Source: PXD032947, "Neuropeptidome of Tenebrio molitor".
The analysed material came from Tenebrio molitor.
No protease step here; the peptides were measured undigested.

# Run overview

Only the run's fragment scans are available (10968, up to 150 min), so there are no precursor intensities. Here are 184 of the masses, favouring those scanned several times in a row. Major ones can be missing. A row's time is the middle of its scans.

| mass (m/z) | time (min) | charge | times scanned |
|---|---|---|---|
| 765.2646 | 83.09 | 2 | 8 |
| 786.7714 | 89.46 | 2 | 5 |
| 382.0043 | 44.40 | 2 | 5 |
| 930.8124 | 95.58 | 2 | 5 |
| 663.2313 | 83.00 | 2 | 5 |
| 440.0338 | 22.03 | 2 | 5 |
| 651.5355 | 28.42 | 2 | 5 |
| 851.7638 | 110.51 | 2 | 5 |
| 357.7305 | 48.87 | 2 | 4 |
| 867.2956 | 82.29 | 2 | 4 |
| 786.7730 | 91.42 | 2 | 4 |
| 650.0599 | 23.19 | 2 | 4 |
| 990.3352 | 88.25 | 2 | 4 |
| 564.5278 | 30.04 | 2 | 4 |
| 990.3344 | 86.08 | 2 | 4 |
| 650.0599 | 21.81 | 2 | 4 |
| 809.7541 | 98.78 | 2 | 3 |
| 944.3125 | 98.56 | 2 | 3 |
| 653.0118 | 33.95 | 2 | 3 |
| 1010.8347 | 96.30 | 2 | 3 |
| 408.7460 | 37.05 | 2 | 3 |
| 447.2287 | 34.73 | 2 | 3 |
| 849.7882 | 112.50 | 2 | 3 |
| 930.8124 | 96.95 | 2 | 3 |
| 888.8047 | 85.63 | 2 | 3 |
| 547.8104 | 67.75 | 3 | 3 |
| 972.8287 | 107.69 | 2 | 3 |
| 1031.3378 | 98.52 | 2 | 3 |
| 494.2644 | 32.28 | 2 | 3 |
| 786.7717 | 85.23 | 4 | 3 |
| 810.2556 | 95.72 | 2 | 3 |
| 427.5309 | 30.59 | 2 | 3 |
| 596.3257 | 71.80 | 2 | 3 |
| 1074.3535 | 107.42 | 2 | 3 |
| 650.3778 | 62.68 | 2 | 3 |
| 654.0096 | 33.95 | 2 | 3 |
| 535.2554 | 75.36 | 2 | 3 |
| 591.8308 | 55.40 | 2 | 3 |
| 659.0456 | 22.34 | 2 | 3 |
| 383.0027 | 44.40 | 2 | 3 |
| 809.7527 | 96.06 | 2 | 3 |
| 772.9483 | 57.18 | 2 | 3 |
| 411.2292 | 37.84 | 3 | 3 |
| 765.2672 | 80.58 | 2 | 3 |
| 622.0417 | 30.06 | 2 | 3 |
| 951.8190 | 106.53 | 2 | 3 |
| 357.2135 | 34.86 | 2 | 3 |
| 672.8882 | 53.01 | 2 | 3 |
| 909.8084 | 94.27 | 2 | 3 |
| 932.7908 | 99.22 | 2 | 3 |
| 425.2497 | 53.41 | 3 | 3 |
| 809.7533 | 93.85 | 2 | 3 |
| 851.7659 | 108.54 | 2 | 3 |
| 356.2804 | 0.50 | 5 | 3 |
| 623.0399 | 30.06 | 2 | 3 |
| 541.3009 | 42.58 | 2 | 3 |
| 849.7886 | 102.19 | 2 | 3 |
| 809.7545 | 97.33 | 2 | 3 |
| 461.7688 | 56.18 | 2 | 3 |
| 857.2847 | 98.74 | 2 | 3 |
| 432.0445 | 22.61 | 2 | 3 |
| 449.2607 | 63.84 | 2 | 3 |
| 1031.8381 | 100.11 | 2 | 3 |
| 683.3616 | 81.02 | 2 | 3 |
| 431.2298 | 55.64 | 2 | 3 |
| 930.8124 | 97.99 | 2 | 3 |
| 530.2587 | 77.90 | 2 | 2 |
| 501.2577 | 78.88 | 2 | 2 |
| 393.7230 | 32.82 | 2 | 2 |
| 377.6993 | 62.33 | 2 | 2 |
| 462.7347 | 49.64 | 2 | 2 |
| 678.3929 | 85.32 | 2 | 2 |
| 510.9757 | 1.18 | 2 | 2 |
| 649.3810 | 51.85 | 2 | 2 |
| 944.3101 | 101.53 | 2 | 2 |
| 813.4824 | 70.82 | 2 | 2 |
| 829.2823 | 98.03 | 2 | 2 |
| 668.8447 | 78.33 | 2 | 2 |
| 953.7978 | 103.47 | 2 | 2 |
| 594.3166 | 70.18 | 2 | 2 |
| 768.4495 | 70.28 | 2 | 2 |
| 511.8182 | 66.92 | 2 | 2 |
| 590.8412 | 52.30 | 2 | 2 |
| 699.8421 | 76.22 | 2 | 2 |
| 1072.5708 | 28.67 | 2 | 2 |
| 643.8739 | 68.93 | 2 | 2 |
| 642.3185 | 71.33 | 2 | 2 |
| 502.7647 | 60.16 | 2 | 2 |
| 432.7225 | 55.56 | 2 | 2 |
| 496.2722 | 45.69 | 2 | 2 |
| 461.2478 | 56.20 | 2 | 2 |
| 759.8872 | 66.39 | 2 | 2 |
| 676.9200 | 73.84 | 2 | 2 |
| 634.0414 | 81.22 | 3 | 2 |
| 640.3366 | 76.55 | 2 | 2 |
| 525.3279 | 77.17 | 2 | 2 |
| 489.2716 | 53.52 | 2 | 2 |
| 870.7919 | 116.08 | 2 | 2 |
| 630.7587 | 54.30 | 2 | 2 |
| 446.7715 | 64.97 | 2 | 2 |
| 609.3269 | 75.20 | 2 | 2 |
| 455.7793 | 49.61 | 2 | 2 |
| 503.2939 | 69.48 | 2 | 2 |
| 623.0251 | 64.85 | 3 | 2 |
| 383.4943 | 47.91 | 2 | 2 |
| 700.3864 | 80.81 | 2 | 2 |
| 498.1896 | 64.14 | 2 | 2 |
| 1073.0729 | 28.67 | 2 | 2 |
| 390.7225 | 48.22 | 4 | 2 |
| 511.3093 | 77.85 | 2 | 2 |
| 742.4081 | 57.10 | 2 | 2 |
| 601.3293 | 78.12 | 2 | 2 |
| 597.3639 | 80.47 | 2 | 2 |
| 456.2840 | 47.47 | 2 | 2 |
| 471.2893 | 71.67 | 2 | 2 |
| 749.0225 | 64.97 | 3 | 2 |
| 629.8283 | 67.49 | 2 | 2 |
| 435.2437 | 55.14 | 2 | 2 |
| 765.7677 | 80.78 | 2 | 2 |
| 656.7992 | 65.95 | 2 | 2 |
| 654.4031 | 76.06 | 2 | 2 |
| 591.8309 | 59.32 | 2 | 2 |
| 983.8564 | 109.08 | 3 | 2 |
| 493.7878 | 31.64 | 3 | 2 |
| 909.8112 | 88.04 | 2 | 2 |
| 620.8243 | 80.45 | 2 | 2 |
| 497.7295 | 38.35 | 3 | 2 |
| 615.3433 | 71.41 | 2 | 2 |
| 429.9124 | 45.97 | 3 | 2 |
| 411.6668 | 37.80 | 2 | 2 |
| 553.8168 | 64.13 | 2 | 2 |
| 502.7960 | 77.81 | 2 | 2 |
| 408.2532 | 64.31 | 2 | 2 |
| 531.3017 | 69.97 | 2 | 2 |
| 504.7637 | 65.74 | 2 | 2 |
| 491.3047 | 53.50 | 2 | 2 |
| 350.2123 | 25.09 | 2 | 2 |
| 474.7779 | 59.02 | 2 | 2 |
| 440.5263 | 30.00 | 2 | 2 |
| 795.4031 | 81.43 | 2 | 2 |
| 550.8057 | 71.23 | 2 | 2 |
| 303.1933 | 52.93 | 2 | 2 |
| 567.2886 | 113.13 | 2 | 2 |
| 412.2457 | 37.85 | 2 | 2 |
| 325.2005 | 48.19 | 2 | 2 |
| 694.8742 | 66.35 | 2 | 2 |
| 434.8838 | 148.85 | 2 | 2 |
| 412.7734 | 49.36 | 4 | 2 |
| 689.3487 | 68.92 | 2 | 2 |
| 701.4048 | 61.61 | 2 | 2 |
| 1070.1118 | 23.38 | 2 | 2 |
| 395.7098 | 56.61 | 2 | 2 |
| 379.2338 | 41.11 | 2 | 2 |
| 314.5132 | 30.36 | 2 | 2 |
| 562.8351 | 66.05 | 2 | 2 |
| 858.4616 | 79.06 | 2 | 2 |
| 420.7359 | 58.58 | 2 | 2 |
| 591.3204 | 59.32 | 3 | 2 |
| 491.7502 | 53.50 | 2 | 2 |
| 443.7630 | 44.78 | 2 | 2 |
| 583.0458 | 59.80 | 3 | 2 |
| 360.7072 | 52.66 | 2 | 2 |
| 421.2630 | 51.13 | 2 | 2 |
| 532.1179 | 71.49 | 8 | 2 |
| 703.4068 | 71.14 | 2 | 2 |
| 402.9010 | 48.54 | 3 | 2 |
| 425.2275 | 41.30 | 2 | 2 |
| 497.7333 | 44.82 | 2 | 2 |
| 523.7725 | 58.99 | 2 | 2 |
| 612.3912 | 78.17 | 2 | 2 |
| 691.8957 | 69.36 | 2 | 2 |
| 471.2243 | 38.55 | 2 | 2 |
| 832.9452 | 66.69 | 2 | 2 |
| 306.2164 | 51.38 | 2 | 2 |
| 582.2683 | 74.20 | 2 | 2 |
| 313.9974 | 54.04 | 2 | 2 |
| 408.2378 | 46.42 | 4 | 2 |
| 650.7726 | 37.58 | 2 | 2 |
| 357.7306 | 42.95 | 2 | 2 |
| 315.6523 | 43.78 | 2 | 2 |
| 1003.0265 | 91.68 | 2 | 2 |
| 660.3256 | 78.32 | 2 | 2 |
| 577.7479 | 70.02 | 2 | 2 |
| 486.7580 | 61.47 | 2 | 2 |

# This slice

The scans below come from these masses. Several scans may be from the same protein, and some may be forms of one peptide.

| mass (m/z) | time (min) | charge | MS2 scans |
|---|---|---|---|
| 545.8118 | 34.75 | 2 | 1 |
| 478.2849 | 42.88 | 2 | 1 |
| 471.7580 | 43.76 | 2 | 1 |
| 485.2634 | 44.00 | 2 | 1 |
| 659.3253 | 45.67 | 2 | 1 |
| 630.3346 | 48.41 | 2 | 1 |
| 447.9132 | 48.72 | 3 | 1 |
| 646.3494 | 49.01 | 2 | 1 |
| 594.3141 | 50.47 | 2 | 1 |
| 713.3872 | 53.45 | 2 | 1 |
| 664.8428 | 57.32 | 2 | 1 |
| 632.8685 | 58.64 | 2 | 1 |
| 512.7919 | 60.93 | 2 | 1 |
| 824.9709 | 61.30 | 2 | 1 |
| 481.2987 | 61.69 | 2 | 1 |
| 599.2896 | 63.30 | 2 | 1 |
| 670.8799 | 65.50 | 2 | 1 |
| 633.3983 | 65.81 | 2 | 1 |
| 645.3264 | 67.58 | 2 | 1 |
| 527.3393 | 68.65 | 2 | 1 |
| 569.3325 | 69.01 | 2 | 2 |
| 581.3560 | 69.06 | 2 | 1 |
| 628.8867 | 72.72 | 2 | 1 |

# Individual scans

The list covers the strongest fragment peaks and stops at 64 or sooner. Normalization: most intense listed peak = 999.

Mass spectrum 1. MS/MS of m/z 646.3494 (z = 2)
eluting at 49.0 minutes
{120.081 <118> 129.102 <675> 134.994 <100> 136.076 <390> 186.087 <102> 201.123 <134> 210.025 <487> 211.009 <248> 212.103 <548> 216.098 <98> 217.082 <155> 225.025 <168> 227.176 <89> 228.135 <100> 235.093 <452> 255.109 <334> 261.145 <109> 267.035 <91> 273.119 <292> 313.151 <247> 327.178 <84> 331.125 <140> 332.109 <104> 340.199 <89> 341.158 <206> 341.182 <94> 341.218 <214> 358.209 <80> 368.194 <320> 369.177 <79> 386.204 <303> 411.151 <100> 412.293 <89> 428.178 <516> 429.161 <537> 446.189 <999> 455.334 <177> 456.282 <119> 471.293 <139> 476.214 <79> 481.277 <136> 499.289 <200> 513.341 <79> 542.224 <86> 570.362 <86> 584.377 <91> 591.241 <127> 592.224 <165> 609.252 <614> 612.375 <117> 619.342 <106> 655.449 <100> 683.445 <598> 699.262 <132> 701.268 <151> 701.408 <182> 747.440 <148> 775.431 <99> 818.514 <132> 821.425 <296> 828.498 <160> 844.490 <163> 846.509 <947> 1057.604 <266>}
Matched peaks: 136.08 (immonium Y) | 212.10 (internal-PN) | 216.10 (internal-NT) | 217.08 (y2-H2O) | 235.09 (y2) | 313.15 (internal-PNT) | 331.13 (y3-H2O) | 332.11 (y3-NH3) | 412.29 (b4) | 428.18 (y4-H2O) | 429.16 (y4-NH3) | 446.19 (y4) | 476.21 (internal-YPNT) | 513.34 (b5) | 570.36 (b6) | 591.24 (y5-H2O) | 592.22 (y5-NH3) | 609.25 (y5) | 655.45 (a7) | 683.45 (b7) | 818.51 (a8) | 828.50 (b8-H2O) | 846.51 (b8) | 1057.60 (b10)
Assignment: VKALTGIYPNTD (prob. 98%)

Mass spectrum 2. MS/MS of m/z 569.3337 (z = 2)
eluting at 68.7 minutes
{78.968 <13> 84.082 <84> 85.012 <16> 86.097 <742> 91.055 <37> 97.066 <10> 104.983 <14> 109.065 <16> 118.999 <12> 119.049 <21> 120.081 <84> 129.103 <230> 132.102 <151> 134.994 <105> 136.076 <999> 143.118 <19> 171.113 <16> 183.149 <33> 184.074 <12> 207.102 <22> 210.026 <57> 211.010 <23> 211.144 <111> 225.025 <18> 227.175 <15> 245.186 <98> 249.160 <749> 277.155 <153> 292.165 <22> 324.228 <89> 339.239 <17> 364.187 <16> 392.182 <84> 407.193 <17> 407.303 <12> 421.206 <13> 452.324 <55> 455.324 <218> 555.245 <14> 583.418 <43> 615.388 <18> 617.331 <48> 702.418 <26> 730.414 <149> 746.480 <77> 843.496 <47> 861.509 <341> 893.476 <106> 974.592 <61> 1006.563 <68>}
Matched peaks: 84.08 (immonium K-NH3) | 86.10 (immonium L/I) | 132.10 (y1) | 136.08 (immonium Y) | 183.15 (internal-PL-CO) | 211.14 (internal-PL) | 227.18 (y2-H2O) | 245.19 (y2) | 249.16 (a2) | 277.16 (b2) | 292.17 (internal-YK) | 324.23 (internal-PLL) | 339.24 (internal-KPL) | 364.19 (a3) | 392.18 (b3) | 407.19 (internal-DYK) | 452.32 (internal-KPLL) | 455.32 (y4) | 555.25 (b4) | 583.42 (y5) | 746.48 (y6) | 843.50 (y7-H2O) | 861.51 (y7) | 893.48 (b7) | 974.59 (y8) | 1006.56 (b8)
Assignment: YLDYKPLLL (prob. 99%)

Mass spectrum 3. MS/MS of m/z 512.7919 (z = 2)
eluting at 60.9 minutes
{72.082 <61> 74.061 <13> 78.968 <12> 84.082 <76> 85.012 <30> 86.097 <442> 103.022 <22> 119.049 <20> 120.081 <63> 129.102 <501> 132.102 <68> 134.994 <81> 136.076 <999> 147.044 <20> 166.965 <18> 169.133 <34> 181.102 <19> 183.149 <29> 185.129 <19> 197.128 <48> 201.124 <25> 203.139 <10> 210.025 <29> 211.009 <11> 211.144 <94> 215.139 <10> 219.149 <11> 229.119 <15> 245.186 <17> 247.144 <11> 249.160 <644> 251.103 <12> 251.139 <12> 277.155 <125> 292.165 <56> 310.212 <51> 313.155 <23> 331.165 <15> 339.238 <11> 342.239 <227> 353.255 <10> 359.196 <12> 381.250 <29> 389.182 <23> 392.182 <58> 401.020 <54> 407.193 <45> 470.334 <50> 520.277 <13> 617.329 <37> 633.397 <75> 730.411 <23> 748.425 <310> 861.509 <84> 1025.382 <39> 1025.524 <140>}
Relative to scan 2, this peptide measures about 113.08 Da lighter. The peaks in common include scan 2's b2, b3, y1 and y2. Shifted by that mass: scan 2's y4 to 342.24 (y3 here), y5 to 470.33 (y4 here), y6 to 633.40 (y5 here), y7 to 748.43 (y6 here), y8 to 861.51 (y7 here).
Matched peaks: 84.08 (immonium K-NH3) | 86.10 (immonium L/I) | 132.10 (y1) | 136.08 (immonium Y) | 183.15 (internal-PL-CO) | 201.12 (internal-LD-CO) | 211.14 (internal-PL) | 229.12 (internal-LD) | 245.19 (y2) | 249.16 (a2) | 277.16 (b2) | 292.17 (internal-YK) | 339.24 (internal-KPL) | 342.24 (y3) | 392.18 (b3) | 407.19 (internal-DYK) | 470.33 (y4) | 520.28 (internal-LDYK) | 633.40 (y5) | 730.41 (y6-H2O) | 748.43 (y6) | 861.51 (y7)
Assignment: YLDYKPLL (prob. 99%)

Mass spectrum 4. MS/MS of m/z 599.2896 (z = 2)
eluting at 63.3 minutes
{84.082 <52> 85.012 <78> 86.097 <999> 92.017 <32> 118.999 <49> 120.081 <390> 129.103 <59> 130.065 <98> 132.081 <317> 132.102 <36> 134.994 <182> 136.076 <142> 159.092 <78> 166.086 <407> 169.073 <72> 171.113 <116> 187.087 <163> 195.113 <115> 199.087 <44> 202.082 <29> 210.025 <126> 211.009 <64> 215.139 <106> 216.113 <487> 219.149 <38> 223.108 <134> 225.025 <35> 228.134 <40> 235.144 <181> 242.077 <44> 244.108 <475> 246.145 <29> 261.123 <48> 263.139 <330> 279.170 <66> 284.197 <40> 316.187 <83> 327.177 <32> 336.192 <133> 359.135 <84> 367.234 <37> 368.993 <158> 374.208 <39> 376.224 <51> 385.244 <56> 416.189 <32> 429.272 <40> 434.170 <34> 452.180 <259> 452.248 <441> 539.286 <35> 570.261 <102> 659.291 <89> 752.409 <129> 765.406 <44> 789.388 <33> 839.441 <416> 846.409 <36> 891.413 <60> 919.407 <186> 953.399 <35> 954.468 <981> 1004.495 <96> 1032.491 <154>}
Matched peaks: 86.10 (immonium L/I) | 120.08 (immonium F) | 136.08 (immonium Y) | 159.09 (immonium W) | 166.09 (y1) | 216.11 (a2) | 244.11 (b2) | 261.12 (internal-PY) | 279.17 (y2) | 359.14 (b3) | 374.21 (internal-PYL) | 416.19 (internal-DSGR) | 539.29 (y4) | 659.29 (b6) | 752.41 (y6) | 839.44 (y7) | 891.41 (a8) | 919.41 (b8) | 954.47 (y8) | 1004.50 (a9) | 1032.49 (b9)
Assignment: GWDSGRPYLF (prob. 99%)

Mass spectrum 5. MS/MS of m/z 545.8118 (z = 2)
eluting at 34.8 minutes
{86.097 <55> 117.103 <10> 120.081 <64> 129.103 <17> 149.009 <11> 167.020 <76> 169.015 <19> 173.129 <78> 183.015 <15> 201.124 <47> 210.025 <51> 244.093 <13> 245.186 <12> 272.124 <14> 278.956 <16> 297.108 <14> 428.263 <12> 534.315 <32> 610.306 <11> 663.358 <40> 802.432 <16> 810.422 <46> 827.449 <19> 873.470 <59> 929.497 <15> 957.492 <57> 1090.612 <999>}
Matched peaks: 86.10 (immonium L/I) | 117.10 (y1) | 120.08 (immonium F) | 173.13 (a2) | 201.12 (b2) | 244.09 (internal-EGG) | 428.26 (b4) | 534.32 (y5) | 663.36 (y6) | 802.43 (y7-NH3) | 810.42 (b8-NH3) | 827.45 (b8) | 873.47 (y8-NH3) | 957.49 (b9-NH3) | 1090.61 (precursor)
Assignment: SLAREGGRFV-[Amidated] (prob. 99%)

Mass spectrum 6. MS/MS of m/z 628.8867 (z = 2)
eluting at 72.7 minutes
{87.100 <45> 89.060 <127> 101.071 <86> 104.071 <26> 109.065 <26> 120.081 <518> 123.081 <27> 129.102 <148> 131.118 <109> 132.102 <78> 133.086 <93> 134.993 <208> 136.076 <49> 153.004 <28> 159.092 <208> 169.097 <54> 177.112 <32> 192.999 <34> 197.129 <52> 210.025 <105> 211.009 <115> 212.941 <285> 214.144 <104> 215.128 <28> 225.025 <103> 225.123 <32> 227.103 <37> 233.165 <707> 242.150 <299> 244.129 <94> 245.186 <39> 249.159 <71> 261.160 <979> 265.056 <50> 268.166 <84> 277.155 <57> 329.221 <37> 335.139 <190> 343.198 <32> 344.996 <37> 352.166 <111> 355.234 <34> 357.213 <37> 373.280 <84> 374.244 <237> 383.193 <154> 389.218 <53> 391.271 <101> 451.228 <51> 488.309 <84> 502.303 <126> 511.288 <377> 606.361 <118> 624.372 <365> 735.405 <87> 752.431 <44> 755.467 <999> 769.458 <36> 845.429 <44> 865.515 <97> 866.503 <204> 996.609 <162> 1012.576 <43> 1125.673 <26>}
Matched peaks: 101.07 (immonium Q) | 120.08 (immonium F) | 132.10 (y1) | 169.10 (internal-PA) | 233.17 (a2) | 242.15 (internal-LQ) | 244.13 (internal-DK) | 245.19 (y2) | 261.16 (b2) | 268.17 (internal-PAV) | 343.20 (internal-VDK) | 355.23 (internal-LLQ) | 357.21 (internal-DKI) | 373.28 (y3) | 374.24 (b3) | 383.19 (internal-PAVD) | 488.31 (y4) | 502.30 (b4) | 511.29 (internal-PAVDK) | 624.37 (internal-PAVDKI) | 752.43 (b7-NH3) | 755.47 (y7) | 769.46 (b7) | 865.52 (y8-H2O) | 866.50 (y8-NH3) | 996.61 (y9) | 1012.58 (b9) | 1125.67 (b10)
Assignment: FLLQPAVDKIL (prob. 99%)

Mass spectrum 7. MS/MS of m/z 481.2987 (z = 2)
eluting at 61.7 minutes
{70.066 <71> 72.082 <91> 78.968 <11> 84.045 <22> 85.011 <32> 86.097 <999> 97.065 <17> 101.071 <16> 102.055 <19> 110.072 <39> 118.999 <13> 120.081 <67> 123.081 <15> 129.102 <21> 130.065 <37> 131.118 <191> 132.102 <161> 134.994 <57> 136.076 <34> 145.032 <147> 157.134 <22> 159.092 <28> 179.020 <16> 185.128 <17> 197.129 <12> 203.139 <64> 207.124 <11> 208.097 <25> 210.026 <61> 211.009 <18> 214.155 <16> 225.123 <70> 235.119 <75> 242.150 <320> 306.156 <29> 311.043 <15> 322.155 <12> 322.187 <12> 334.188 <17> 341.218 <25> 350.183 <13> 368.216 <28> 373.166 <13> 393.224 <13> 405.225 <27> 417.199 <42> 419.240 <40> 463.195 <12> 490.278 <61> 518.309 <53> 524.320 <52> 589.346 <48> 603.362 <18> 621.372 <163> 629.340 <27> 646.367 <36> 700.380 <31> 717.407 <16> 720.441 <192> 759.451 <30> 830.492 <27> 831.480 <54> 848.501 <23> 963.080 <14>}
Matched peaks: 70.07 (immonium P) | 72.08 (immonium V) | 84.05 (immonium Q-NH3) | 86.10 (immonium L/I) | 101.07 (immonium Q) | 110.07 (immonium H) | 132.10 (y1) | 185.13 (y2-H2O) | 197.13 (internal-VP) | 203.14 (y2) | 207.12 (internal-PH-CO) | 214.16 (a2) | 225.12 (b2-NH3) | 235.12 (internal-PH) | 242.15 (b2) | 306.16 (internal-PHA) | 322.19 (internal-HAL) | 334.19 (internal-VPH) | 341.22 (b3) | 393.22 (internal-HALA) | 405.23 (internal-VPHA) | 419.24 (internal-PHAL) | 490.28 (internal-PHALA) | 524.32 (y5) | 621.37 (y6) | 629.34 (b6-NH3) | 646.37 (b6) | 720.44 (y7) | 759.45 (b7) | 830.49 (b8) | 831.48 (y8-NH3) | 848.50 (y8)
Assignment: LQVPHALAL (prob. 99%)

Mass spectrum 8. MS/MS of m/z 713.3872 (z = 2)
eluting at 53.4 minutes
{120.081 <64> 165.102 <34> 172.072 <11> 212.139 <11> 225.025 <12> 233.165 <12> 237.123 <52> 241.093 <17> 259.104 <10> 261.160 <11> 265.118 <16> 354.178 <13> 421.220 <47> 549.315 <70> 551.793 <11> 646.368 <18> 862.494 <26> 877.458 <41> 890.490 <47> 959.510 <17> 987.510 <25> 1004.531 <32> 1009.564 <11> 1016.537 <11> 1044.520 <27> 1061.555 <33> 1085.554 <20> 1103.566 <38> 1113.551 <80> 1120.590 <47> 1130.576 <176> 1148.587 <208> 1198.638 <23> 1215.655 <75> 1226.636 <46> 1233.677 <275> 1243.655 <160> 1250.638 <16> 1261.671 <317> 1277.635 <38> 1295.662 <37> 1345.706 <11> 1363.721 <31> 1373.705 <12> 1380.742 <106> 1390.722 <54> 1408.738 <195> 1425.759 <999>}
Matched peaks: 120.08 (immonium F) | 165.10 (y1) | 237.12 (a2) | 241.09 (internal-NGS-H2O) | 259.10 (internal-NGS) | 265.12 (b2) | 421.22 (b3) | 549.32 (b4) | 646.37 (b5) | 862.49 (a7) | 877.46 (y8) | 890.49 (b7) | 987.51 (b8-NH3) | 1004.53 (b8) | 1044.52 (b9-NH3) | 1061.56 (b9) | 1120.59 (a10) | 1130.58 (b10-H2O) | 1148.59 (b10) | 1233.68 (a11) | 1243.66 (b11-H2O) | 1261.67 (b11) | 1425.76 (precursor)
Assignment: TYRKPPFNGSIF-[Amidated] (prob. 99%)

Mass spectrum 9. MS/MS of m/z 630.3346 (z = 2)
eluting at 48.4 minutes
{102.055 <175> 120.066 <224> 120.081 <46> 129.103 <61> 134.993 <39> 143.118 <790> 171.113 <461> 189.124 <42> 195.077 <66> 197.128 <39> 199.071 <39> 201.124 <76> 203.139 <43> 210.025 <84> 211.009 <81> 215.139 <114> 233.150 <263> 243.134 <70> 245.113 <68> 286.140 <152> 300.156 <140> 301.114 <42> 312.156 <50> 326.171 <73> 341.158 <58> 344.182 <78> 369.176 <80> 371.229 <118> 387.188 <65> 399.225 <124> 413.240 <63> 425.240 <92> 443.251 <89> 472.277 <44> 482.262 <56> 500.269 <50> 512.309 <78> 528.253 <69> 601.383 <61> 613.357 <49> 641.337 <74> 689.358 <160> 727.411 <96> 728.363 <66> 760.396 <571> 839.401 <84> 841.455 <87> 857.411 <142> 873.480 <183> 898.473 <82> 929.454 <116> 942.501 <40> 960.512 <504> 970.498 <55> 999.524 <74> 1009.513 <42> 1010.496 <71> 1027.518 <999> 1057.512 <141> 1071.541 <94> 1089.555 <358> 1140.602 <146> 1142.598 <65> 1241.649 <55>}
Matched peaks: 102.06 (y1-H2O) | 120.07 (y1) | 143.12 (a2) | 171.11 (b2) | 201.12 (internal-SL) | 215.14 (y2-H2O) | 233.15 (y2) | 243.13 (internal-IE) | 300.16 (b3) | 301.11 (internal-NGE) | 344.18 (y3-H2O) | 369.18 (b4-H2O) | 387.19 (b4) | 443.25 (internal-IESL) | 472.28 (a5) | 482.26 (b5-H2O) | 500.27 (b5) | 689.36 (y6) | 727.41 (b7) | 760.40 (y7) | 841.46 (b8) | 873.48 (y8) | 898.47 (b9) | 942.50 (y9-H2O) | 960.51 (y9) | 999.52 (a10) | 1009.51 (b10-H2O) | 1010.50 (b10-NH3) | 1027.52 (b10) | 1071.54 (y10-H2O) | 1089.56 (y10) | 1140.60 (b11)
Assignment: GIESLARNGELT (prob. 99%)

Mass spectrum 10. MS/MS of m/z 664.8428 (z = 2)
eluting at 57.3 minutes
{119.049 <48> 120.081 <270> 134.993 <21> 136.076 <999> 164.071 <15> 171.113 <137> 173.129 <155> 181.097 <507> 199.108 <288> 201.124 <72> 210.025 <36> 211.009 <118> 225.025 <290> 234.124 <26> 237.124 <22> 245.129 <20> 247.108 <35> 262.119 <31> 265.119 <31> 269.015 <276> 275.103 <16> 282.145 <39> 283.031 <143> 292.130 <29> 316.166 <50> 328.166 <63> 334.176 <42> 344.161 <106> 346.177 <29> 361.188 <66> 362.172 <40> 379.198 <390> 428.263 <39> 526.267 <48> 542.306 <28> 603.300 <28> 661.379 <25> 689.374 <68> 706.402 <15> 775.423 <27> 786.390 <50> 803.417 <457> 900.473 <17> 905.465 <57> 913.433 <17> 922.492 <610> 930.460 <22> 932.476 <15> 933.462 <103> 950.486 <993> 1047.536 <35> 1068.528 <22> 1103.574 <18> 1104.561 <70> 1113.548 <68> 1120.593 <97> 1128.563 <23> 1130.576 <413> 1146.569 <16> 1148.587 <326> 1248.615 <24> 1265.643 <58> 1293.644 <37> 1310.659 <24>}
Matched peaks: 120.08 (immonium F) | 136.08 (immonium Y) | 171.11 (internal-PT-CO) | 173.13 (a2) | 181.10 (y1) | 199.11 (internal-PT) | 201.12 (b2) | 234.12 (internal-NF-CO) | 245.13 (internal-FP) | 262.12 (internal-NF) | 282.15 (y2) | 328.17 (internal-FPT-H2O) | 346.18 (internal-FPT) | 361.19 (y3-H2O) | 379.20 (y3) | 428.26 (b4) | 526.27 (y4) | 542.31 (b5) | 661.38 (a6) | 689.37 (b6) | 775.42 (a7) | 786.39 (b7-NH3) | 803.42 (b7) | 922.49 (a8) | 932.48 (b8-H2O) | 933.46 (b8-NH3) | 950.49 (b8) | 1047.54 (b9) | 1120.59 (a10) | 1128.56 (y9) | 1130.58 (b10-H2O) | 1148.59 (b10)
Assignment: SLARNFNFPTY-[Amidated] (prob. 99%)

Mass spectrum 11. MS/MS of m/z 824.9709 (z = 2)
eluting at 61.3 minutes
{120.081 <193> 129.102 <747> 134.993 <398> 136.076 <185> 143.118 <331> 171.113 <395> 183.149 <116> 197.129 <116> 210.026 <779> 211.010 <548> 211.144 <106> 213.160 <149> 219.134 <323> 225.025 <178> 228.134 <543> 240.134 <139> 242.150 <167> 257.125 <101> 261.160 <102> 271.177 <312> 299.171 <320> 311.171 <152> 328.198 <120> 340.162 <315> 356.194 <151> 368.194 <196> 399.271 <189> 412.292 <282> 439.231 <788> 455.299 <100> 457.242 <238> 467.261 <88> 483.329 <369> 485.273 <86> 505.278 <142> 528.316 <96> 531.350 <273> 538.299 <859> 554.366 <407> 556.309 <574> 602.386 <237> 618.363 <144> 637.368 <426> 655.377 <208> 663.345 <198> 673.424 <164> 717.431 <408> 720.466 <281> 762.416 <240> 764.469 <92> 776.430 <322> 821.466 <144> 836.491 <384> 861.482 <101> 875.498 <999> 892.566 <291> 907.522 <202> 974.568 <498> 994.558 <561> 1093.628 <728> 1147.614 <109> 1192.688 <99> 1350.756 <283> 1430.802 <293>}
Matched peaks: 136.08 (immonium Y) | 143.12 (a2) | 171.11 (b2) | 213.16 (internal-LV) | 219.13 (y2) | 228.13 (b3) | 257.13 (internal-AGAG) | 271.18 (a4) | 299.17 (b4) | 328.20 (a5) | 356.19 (b5) | 412.29 (internal-KALV) | 439.23 (b6-H2O) | 457.24 (b6) | 528.32 (a7) | 531.35 (y5) | 538.30 (b7-H2O) | 556.31 (b7) | 602.39 (y6) | 637.37 (b8-H2O) | 655.38 (b8) | 673.42 (y7) | 836.49 (y8) | 907.52 (y9) | 994.56 (y10) | 1093.63 (y11) | 1192.69 (y12) | 1350.76 (y14) | 1430.80 (b16)
Assignment: VAGAGTVVSAYAAKALVT (prob. 99%)

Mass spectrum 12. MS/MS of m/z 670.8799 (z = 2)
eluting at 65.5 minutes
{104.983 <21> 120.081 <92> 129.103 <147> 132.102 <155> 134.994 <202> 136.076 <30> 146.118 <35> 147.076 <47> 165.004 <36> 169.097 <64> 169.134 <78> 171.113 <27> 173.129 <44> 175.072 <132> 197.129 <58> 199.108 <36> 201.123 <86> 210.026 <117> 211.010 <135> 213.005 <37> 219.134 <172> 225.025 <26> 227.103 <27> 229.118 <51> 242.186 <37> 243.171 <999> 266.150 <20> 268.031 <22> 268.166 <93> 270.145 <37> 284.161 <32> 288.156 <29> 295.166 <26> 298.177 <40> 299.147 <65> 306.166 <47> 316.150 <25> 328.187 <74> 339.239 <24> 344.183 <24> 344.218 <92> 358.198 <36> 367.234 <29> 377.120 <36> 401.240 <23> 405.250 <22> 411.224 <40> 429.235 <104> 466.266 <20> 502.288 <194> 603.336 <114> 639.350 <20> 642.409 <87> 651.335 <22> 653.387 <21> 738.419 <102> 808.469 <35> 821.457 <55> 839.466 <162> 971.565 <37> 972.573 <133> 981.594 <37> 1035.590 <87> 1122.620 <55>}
Matched peaks: 120.08 (immonium F) | 132.10 (y1) | 136.08 (immonium Y) | 201.12 (y2-H2O) | 219.13 (y2) | 242.19 (b2) | 266.15 (internal-PVS-H2O) | 284.16 (internal-PVS) | 288.16 (y3-H2O) | 298.18 (internal-VTP) | 306.17 (y3) | 405.25 (b3) | 502.29 (y5) | 603.34 (y6) | 639.35 (b5) | 738.42 (b6) | 821.46 (b7-H2O) | 839.47 (b7) | 1035.59 (b9) | 1122.62 (b10)
Assignment: LKYSFVTPVSSL (prob. 99%)

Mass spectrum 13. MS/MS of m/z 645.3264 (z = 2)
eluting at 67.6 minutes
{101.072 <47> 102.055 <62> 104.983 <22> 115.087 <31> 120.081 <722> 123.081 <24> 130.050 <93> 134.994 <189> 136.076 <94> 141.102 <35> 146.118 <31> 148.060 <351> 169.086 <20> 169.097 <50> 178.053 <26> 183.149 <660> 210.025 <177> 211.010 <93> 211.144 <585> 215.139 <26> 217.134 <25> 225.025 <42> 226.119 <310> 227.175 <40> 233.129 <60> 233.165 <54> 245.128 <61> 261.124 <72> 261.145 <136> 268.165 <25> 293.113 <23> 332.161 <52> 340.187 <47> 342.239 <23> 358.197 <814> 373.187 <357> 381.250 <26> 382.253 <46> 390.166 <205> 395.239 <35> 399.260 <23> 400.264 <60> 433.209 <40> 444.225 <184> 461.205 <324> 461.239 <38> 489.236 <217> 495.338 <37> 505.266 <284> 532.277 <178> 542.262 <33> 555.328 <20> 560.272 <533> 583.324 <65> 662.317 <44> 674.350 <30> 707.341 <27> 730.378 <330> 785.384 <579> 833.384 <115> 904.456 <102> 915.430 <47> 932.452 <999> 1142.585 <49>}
Matched peaks: 101.07 (immonium Q) | 102.06 (immonium E) | 120.08 (immonium F) | 130.05 (y1-H2O) | 136.08 (immonium Y) | 141.10 (a2) | 148.06 (y1) | 169.10 (b2) | 183.15 (internal-PI-CO) | 211.14 (internal-PI) | 217.13 (internal-FP-CO) | 226.12 (internal-PQ) | 233.13 (internal-PY-CO) | 245.13 (internal-FP) | 261.12 (internal-PY) | 261.15 (y2) | 293.11 (internal-YE) | 332.16 (b3) | 340.19 (y3-H2O) | 358.20 (y3) | 373.19 (internal-PQF) | 390.17 (internal-PYE) | 433.21 (a4) | 461.21 (b4) | 489.24 (internal-PYEV) | 505.27 (y4) | 532.28 (a5) | 542.26 (b5-H2O) | 560.27 (b5) | 583.32 (internal-PQFPI) | 730.38 (y6) | 785.38 (b7) | 904.46 (a8) | 915.43 (b8-NH3) | 932.45 (b8) | 1142.59 (b10)
Assignment: APYEVPQFPIE (prob. 99%)

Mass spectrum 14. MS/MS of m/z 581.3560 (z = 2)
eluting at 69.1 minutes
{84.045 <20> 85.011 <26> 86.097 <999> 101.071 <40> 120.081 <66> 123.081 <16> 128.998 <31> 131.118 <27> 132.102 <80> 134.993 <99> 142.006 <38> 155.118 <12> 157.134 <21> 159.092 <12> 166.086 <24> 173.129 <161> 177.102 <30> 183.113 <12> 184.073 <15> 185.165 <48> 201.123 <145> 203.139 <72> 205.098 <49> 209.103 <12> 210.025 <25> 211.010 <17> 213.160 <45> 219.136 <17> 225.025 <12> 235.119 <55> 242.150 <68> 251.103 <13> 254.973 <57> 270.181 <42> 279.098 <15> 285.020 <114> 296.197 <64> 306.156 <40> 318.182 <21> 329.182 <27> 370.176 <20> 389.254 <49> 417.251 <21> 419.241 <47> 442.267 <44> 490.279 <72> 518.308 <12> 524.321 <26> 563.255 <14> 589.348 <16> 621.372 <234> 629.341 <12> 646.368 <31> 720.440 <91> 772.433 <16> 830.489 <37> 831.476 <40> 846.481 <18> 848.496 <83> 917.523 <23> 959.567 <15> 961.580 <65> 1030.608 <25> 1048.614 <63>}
Compared with scan 7, this peptide measures about 200.11 Da heavier. Recurring here: that scan's y1, y2, y5, y6, y7 and y8. Moved by the same mass: that scan's b2 to 442.27 (b4 here), b6 to 846.48 (b8 here), b7 to 959.57 (b9 here), b8 to 1030.61 (b10 here).
Matched peaks: 84.05 (immonium Q-NH3) | 86.10 (immonium L/I) | 101.07 (immonium Q) | 132.10 (y1) | 173.13 (a2) | 183.11 (b2-H2O) | 201.12 (b2) | 203.14 (y2) | 209.10 (internal-HA) | 235.12 (internal-PH) | 242.15 (internal-LQ) | 296.20 (b3-H2O) | 306.16 (internal-PHA) | 329.18 (internal-SLQ) | 419.24 (internal-PHAL) | 442.27 (b4) | 490.28 (internal-PHALA) | 524.32 (y5) | 621.37 (y6) | 720.44 (y7) | 831.48 (y8-NH3) | 846.48 (b8) | 848.50 (y8) | 959.57 (b9) | 961.58 (y9) | 1030.61 (b10) | 1048.61 (y10)
Assignment: LSLQVPHALAL (prob. 99%)

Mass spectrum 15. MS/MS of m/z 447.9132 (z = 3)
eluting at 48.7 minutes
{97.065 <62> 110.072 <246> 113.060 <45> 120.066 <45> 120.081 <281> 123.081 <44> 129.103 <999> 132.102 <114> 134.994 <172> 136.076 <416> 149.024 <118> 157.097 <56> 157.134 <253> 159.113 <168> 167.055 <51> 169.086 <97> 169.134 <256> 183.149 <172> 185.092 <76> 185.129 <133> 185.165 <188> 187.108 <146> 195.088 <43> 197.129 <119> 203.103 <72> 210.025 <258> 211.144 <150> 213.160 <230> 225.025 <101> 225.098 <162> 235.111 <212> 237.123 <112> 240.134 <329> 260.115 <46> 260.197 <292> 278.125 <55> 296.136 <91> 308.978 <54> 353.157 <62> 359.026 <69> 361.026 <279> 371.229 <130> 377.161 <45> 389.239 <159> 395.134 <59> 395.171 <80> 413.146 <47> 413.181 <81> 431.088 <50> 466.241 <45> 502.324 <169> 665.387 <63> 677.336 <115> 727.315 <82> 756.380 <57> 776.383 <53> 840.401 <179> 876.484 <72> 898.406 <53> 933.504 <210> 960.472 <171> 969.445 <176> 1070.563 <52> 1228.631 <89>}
Matched peaks: 110.07 (immonium H) | 132.10 (y1) | 136.08 (immonium Y) | 157.13 (a2) | 185.13 (b2) | 260.20 (y2) | 278.13 (internal-ASH-H2O) | 296.14 (internal-ASH) | 353.16 (internal-ASHG) | 371.23 (y3-H2O) | 389.24 (y3) | 466.24 (b5) | 502.32 (y4) | 665.39 (y5) | 677.34 (b7) | 840.40 (b8) | 876.48 (y7) | 933.50 (y8) | 1070.56 (y9) | 1228.63 (y11)
Assignment: LASHGPNYLEKL (prob. 99%)

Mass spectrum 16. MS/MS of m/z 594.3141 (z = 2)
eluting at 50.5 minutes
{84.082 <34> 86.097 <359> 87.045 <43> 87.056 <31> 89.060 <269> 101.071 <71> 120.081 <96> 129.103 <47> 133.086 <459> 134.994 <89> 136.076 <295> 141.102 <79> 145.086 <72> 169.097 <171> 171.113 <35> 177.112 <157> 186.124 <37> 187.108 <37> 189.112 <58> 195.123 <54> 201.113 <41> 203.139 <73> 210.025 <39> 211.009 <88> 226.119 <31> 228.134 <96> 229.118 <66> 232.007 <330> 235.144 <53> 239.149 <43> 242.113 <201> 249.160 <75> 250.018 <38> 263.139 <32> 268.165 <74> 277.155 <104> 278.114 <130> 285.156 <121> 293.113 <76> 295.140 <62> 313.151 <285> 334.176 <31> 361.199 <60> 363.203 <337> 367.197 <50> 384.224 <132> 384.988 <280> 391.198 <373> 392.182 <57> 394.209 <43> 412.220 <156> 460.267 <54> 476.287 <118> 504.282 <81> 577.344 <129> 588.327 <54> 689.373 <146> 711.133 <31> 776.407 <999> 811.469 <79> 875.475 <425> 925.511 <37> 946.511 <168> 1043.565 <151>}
Matched peaks: 101.07 (immonium Q) | 226.12 (internal-GPA) | 242.11 (b3) | 268.17 (internal-PAV) | 285.16 (a4) | 295.14 (b4-H2O) | 313.15 (b4) | 361.20 (y2) | 384.22 (a5) | 394.21 (b5-H2O) | 412.22 (b5) | 460.27 (y3) | 588.33 (y4) | 689.37 (y5) | 776.41 (y6) | 875.48 (y7) | 946.51 (y8) | 1043.57 (y9)
Assignment: SGPAVSTQVRW (prob. 99%)

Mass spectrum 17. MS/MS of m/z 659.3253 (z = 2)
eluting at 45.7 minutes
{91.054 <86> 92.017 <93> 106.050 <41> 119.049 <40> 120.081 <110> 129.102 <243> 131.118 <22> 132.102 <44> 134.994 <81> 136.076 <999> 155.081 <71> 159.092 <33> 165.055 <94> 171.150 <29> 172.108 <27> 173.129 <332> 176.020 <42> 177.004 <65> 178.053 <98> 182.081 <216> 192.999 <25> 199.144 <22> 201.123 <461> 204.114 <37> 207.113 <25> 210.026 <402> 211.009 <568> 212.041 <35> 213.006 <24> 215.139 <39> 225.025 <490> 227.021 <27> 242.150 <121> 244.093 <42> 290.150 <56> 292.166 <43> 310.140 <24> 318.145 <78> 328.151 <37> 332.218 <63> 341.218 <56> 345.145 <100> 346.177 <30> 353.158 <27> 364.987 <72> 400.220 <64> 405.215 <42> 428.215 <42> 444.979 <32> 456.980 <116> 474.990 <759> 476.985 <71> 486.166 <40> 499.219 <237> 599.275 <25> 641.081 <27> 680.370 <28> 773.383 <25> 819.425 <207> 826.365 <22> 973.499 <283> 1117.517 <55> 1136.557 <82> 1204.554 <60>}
Matched peaks: 136.08 (immonium Y) | 173.13 (a2) | 182.08 (y1) | 201.12 (b2) | 310.14 (internal-PTE-H2O) | 318.15 (internal-PGY) | 328.15 (internal-PTE) | 345.15 (y2) | 346.18 (b3-H2O) | 499.22 (y4) | 819.43 (b7) | 826.37 (y7) | 973.50 (b9) | 1117.52 (y9) | 1136.56 (b10) | 1204.55 (y10)
Assignment: ISYKPTEPGYY (prob. 99%)

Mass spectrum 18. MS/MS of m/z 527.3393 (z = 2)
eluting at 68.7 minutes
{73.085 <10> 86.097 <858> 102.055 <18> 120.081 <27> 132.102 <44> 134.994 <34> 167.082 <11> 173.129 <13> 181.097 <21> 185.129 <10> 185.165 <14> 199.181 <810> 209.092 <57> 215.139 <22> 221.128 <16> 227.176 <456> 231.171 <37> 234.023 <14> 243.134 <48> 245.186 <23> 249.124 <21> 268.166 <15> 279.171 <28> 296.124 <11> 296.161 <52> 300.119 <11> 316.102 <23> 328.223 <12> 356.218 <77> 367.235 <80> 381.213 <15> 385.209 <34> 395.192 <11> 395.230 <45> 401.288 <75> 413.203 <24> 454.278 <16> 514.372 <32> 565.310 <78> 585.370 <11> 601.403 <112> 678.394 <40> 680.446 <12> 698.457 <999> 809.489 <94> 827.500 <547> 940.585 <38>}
Matched peaks: 86.10 (immonium L/I) | 102.06 (immonium E) | 132.10 (y1) | 199.18 (a2) | 215.14 (internal-IE-CO) | 227.18 (b2) | 243.13 (internal-IE) | 245.19 (y2) | 328.22 (a3) | 356.22 (b3) | 401.29 (y3) | 454.28 (internal-PSLR) | 514.37 (y4) | 601.40 (y5) | 680.45 (y6-H2O) | 698.46 (y6) | 809.49 (b7) | 827.50 (y7) | 940.59 (y8)
Assignment: LIEPSLRLL (prob. 99%)

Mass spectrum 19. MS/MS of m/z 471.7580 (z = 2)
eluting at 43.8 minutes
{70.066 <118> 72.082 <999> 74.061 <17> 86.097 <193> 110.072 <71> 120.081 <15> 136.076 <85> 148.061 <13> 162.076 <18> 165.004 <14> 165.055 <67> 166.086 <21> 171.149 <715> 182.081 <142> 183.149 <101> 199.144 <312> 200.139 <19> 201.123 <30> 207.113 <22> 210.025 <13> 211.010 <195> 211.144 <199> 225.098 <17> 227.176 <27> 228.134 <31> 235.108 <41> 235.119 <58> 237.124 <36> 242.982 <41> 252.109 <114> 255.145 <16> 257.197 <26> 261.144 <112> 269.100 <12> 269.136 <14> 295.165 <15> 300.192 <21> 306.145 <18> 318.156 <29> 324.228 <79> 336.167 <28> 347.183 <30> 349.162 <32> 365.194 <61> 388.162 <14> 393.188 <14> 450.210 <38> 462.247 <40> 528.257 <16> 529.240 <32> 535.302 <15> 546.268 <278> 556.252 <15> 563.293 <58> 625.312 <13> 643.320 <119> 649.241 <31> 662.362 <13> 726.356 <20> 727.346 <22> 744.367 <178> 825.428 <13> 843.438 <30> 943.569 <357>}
Matched peaks: 70.07 (immonium P) | 72.08 (immonium V) | 74.06 (immonium T) | 86.10 (immonium L/I) | 110.07 (immonium H) | 136.08 (immonium Y) | 171.15 (a2) | 182.08 (y1) | 199.14 (b2) | 200.14 (internal-NL-CO) | 201.12 (internal-VT) | 228.13 (internal-NL) | 235.12 (internal-PH) | 252.11 (internal-HN) | 295.17 (y2) | 300.19 (b3) | 318.16 (internal-TPH-H2O) | 336.17 (internal-TPH) | 349.16 (internal-PHN) | 365.19 (internal-HNL) | 450.21 (internal-TPHN) | 462.25 (internal-PHNL) | 528.26 (y4-H2O) | 529.24 (y4-NH3) | 546.27 (y4) | 643.32 (y5) | 726.36 (y6-H2O) | 727.35 (y6-NH3) | 744.37 (y6) | 825.43 (y7-H2O) | 843.44 (y7)
Assignment: VVTPHNLY (prob. 99%)

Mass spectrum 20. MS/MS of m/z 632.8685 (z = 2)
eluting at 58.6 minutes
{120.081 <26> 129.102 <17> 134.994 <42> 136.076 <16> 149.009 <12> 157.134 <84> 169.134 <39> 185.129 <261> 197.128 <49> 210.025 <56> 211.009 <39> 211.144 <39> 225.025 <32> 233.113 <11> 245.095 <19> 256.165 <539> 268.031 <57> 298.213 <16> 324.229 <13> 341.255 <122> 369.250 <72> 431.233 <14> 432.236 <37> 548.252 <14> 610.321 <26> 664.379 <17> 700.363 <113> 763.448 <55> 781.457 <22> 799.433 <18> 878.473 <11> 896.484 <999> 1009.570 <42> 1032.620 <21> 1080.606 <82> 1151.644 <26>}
Matched peaks: 157.13 (a2) | 169.13 (internal-PV-CO) | 185.13 (b2) | 197.13 (internal-PV) | 211.14 (internal-LP) | 233.11 (y2) | 256.17 (b3) | 341.26 (a4) | 369.25 (b4) | 664.38 (internal-PVPRDV) | 700.36 (y6) | 799.43 (y7) | 878.47 (y8-H2O) | 896.48 (y8) | 1009.57 (y9) | 1032.62 (b10) | 1080.61 (y10) | 1151.64 (y11)
Assignment: IAALPVPRDVVD (prob. 99%)

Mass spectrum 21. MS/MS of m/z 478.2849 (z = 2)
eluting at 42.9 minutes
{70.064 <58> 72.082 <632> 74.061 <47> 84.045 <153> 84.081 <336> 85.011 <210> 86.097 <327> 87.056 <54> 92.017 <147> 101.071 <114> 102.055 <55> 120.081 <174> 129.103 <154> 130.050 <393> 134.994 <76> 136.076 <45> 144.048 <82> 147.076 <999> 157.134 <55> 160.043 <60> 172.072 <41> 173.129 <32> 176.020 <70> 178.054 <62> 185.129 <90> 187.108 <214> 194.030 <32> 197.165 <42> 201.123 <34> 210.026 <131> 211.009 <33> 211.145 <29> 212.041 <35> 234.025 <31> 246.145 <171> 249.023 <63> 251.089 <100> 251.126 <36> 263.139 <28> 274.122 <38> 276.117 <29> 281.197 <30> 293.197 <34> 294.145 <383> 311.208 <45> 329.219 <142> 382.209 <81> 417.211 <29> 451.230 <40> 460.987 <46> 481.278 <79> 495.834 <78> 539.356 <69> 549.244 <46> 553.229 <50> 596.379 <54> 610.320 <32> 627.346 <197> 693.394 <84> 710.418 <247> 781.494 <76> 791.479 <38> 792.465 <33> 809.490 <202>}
Matched peaks: 70.06 (immonium P) | 72.08 (immonium V) | 84.05 (immonium Q-NH3) | 84.08 (immonium K-NH3) | 86.10 (immonium L/I) | 87.06 (immonium N) | 101.07 (immonium Q) | 130.05 (y1-NH3) | 147.08 (y1) | 172.07 (internal-GN) | 173.13 (internal-SL-CO) | 201.12 (internal-SL) | 211.15 (internal-LP) | 246.15 (y2) | 311.21 (b3-H2O) | 329.22 (b3) | 382.21 (internal-PLGN) | 417.21 (y4) | 481.28 (internal-PLGNV) | 539.36 (b5) | 596.38 (b6) | 610.32 (y6-NH3) | 627.35 (y6) | 693.39 (b7-NH3) | 710.42 (b7) | 781.49 (a8) | 791.48 (b8-H2O) | 792.47 (b8-NH3) | 809.49 (b8)
Assignment: KSLPLGNVQ (prob. 99%)

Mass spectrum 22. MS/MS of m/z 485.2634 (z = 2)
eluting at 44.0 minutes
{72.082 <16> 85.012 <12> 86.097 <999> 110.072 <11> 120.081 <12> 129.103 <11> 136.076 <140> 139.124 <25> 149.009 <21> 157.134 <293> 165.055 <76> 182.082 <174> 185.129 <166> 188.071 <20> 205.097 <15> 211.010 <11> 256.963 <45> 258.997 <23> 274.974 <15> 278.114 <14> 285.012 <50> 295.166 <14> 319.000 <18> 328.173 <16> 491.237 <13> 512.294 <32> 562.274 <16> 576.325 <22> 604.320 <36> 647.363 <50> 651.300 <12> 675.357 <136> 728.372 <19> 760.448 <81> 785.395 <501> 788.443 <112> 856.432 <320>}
Matched peaks: 86.10 (immonium L/I) | 136.08 (immonium Y) | 157.13 (a2) | 182.08 (y1) | 185.13 (b2) | 295.17 (y2) | 328.17 (internal-GNR) | 491.24 (internal-GNRY) | 512.29 (b5) | 647.36 (a6) | 675.36 (b6) | 728.37 (y5) | 760.45 (a7) | 785.40 (y6) | 788.44 (b7) | 856.43 (y7)
Assignment: LAGNRYIY (prob. 99%)

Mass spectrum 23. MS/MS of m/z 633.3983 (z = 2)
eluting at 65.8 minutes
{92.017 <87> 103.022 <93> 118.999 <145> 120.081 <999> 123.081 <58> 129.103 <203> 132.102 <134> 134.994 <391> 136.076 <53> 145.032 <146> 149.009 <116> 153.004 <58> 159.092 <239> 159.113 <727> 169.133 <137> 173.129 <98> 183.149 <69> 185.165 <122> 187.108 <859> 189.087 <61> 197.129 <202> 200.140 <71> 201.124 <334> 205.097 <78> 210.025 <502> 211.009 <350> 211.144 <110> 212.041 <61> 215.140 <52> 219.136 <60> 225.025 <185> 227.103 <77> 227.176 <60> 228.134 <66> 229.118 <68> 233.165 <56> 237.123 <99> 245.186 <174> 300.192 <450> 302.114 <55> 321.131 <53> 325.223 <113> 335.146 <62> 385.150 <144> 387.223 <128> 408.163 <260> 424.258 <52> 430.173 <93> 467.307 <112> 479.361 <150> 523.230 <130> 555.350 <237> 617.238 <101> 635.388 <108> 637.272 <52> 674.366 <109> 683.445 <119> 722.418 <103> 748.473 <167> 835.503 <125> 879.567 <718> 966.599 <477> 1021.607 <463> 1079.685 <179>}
Matched peaks: 132.10 (y1) | 159.11 (a2) | 187.11 (b2) | 227.18 (y2-H2O) | 245.19 (y2) | 300.19 (b3) | 325.22 (internal-PVK) | 387.22 (b4) | 424.26 (internal-PVNL) | 555.35 (y5) | 635.39 (internal-PVKPVN) | 683.45 (y6) | 879.57 (y8) | 966.60 (y9) | 1021.61 (b10) | 1079.69 (y10)
Assignment: SVLSPVKPVNLL (prob. 99%)

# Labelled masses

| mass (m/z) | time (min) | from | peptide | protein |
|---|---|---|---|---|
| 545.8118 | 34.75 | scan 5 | SLAREGGRFV-[Amidated] | Neuropeptide-like1 (A0A977SQ96) |
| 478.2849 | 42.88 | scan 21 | KSLPLGNVQ | glutamine--tRNA ligase (A0A8J6HGN2) |
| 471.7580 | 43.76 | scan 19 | VVTPHNLY | Ubiquitin-ribosomal protein eL40 fusion protein (A0A8J6L7V4) |
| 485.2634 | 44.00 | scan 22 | LAGNRYIY | Eukaryotic initiation factor 4A (A0A8J6H6T5) |
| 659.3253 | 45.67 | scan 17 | ISYKPTEPGYY | Calponin-homology (CH) domain-containing protein (A0A8J6HDC3) |
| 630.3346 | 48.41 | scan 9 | GIESLARNGELT | Neuropeptide-like1 (A0A977SQ96) |
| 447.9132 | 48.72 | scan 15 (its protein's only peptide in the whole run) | LASHGPNYLEKL | Prohormone-4 (A0A8J6HTP7) (rests on one peptide) |
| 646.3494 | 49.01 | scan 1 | VKALTGIYPNTD | Neuropeptide-like1 (A0A977SQ96) |
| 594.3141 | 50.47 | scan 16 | SGPAVSTQVRW | glutamine--tRNA ligase (A0A8J6HGN2) |
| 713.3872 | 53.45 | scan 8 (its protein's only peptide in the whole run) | TYRKPPFNGSIF-[Amidated] | SIFamide (A0A8J6LFW9) (rests on one peptide) |
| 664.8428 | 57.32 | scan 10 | SLARNFNFPTY-[Amidated] | Neuropeptide-like1 (A0A977SQ96) |
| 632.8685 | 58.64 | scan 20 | IAALPVPRDVVD | Pyruvate dehydrogenase E1 component subunit beta, mitochondrial (A0A8J6H9Z0) |
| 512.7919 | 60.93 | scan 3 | YLDYKPLL | Uridine diphosphate glucose pyrophosphatase NUDT14 (A0A8J6LP06) |
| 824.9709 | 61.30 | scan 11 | VAGAGTVVSAYAAKALVT | glutamine--tRNA ligase (A0A8J6HGN2) |
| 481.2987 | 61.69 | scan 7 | LQVPHALAL | peptidylamidoglycolate lyase (A0A8J6HT29) |
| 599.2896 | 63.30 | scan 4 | GWDSGRPYLF | Proteasome subunit alpha type-2 (A0A8J6LAT1) |
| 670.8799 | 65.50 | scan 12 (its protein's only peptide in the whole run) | LKYSFVTPVSSL | Beta-catenin-like protein 1 (A0A8J6HAG7) (rests on one peptide) |
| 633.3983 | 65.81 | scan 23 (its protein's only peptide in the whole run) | SVLSPVKPVNLL | dynamin GTPase (A0A8J6H9E8) (rests on one peptide) |
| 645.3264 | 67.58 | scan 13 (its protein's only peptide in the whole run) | APYEVPQFPIE | AMP deaminase 2 (A0A8J6LA34) (rests on one peptide) |
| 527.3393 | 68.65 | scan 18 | LIEPSLRLL | Ubiquitin-ribosomal protein eL40 fusion protein (A0A8J6L7V4) |
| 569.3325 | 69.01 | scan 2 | YLDYKPLLL | Uridine diphosphate glucose pyrophosphatase NUDT14 (A0A8J6LP06) |
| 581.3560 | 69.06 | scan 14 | LSLQVPHALAL | peptidylamidoglycolate lyase (A0A8J6HT29) |
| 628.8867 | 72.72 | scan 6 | FLLQPAVDKIL | Neuropeptide-like1 (A0A977SQ96) |

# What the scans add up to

- Scans 1, 5, 6, 9 and 10: 5 peptides of Neuropeptide-like1 (A0A977SQ96). These scans cover residues 143-154, 174-184, 208-217, 301-312 and 395-405 of its 423 residues.
- Scans 2 and 3: 2 peptides of Uridine diphosphate glucose pyrophosphatase NUDT14 (GEV33_002899, A0A8J6LP06). These scans cover residues 890-898 of its 2188 residues.
- Scans 7 and 14: 2 peptides of peptidylamidoglycolate lyase (GEV33_002634, A0A8J6HT29). These scans cover residues 873-883 of its 1443 residues.
- Scans 11, 16 and 21: 3 peptides of glutamine--tRNA ligase (GEV33_008428, A0A8J6HGN2). These scans cover residues 1695-1703, 1706-1716 and 1755-1772 of its 1953 residues.
- Scans 18 and 19: 2 peptides of Ubiquitin-ribosomal protein eL40 fusion protein (GEV33_013577, A0A8J6L7V4). These scans cover residues 77-85 and 1550-1557 of its 2615 residues.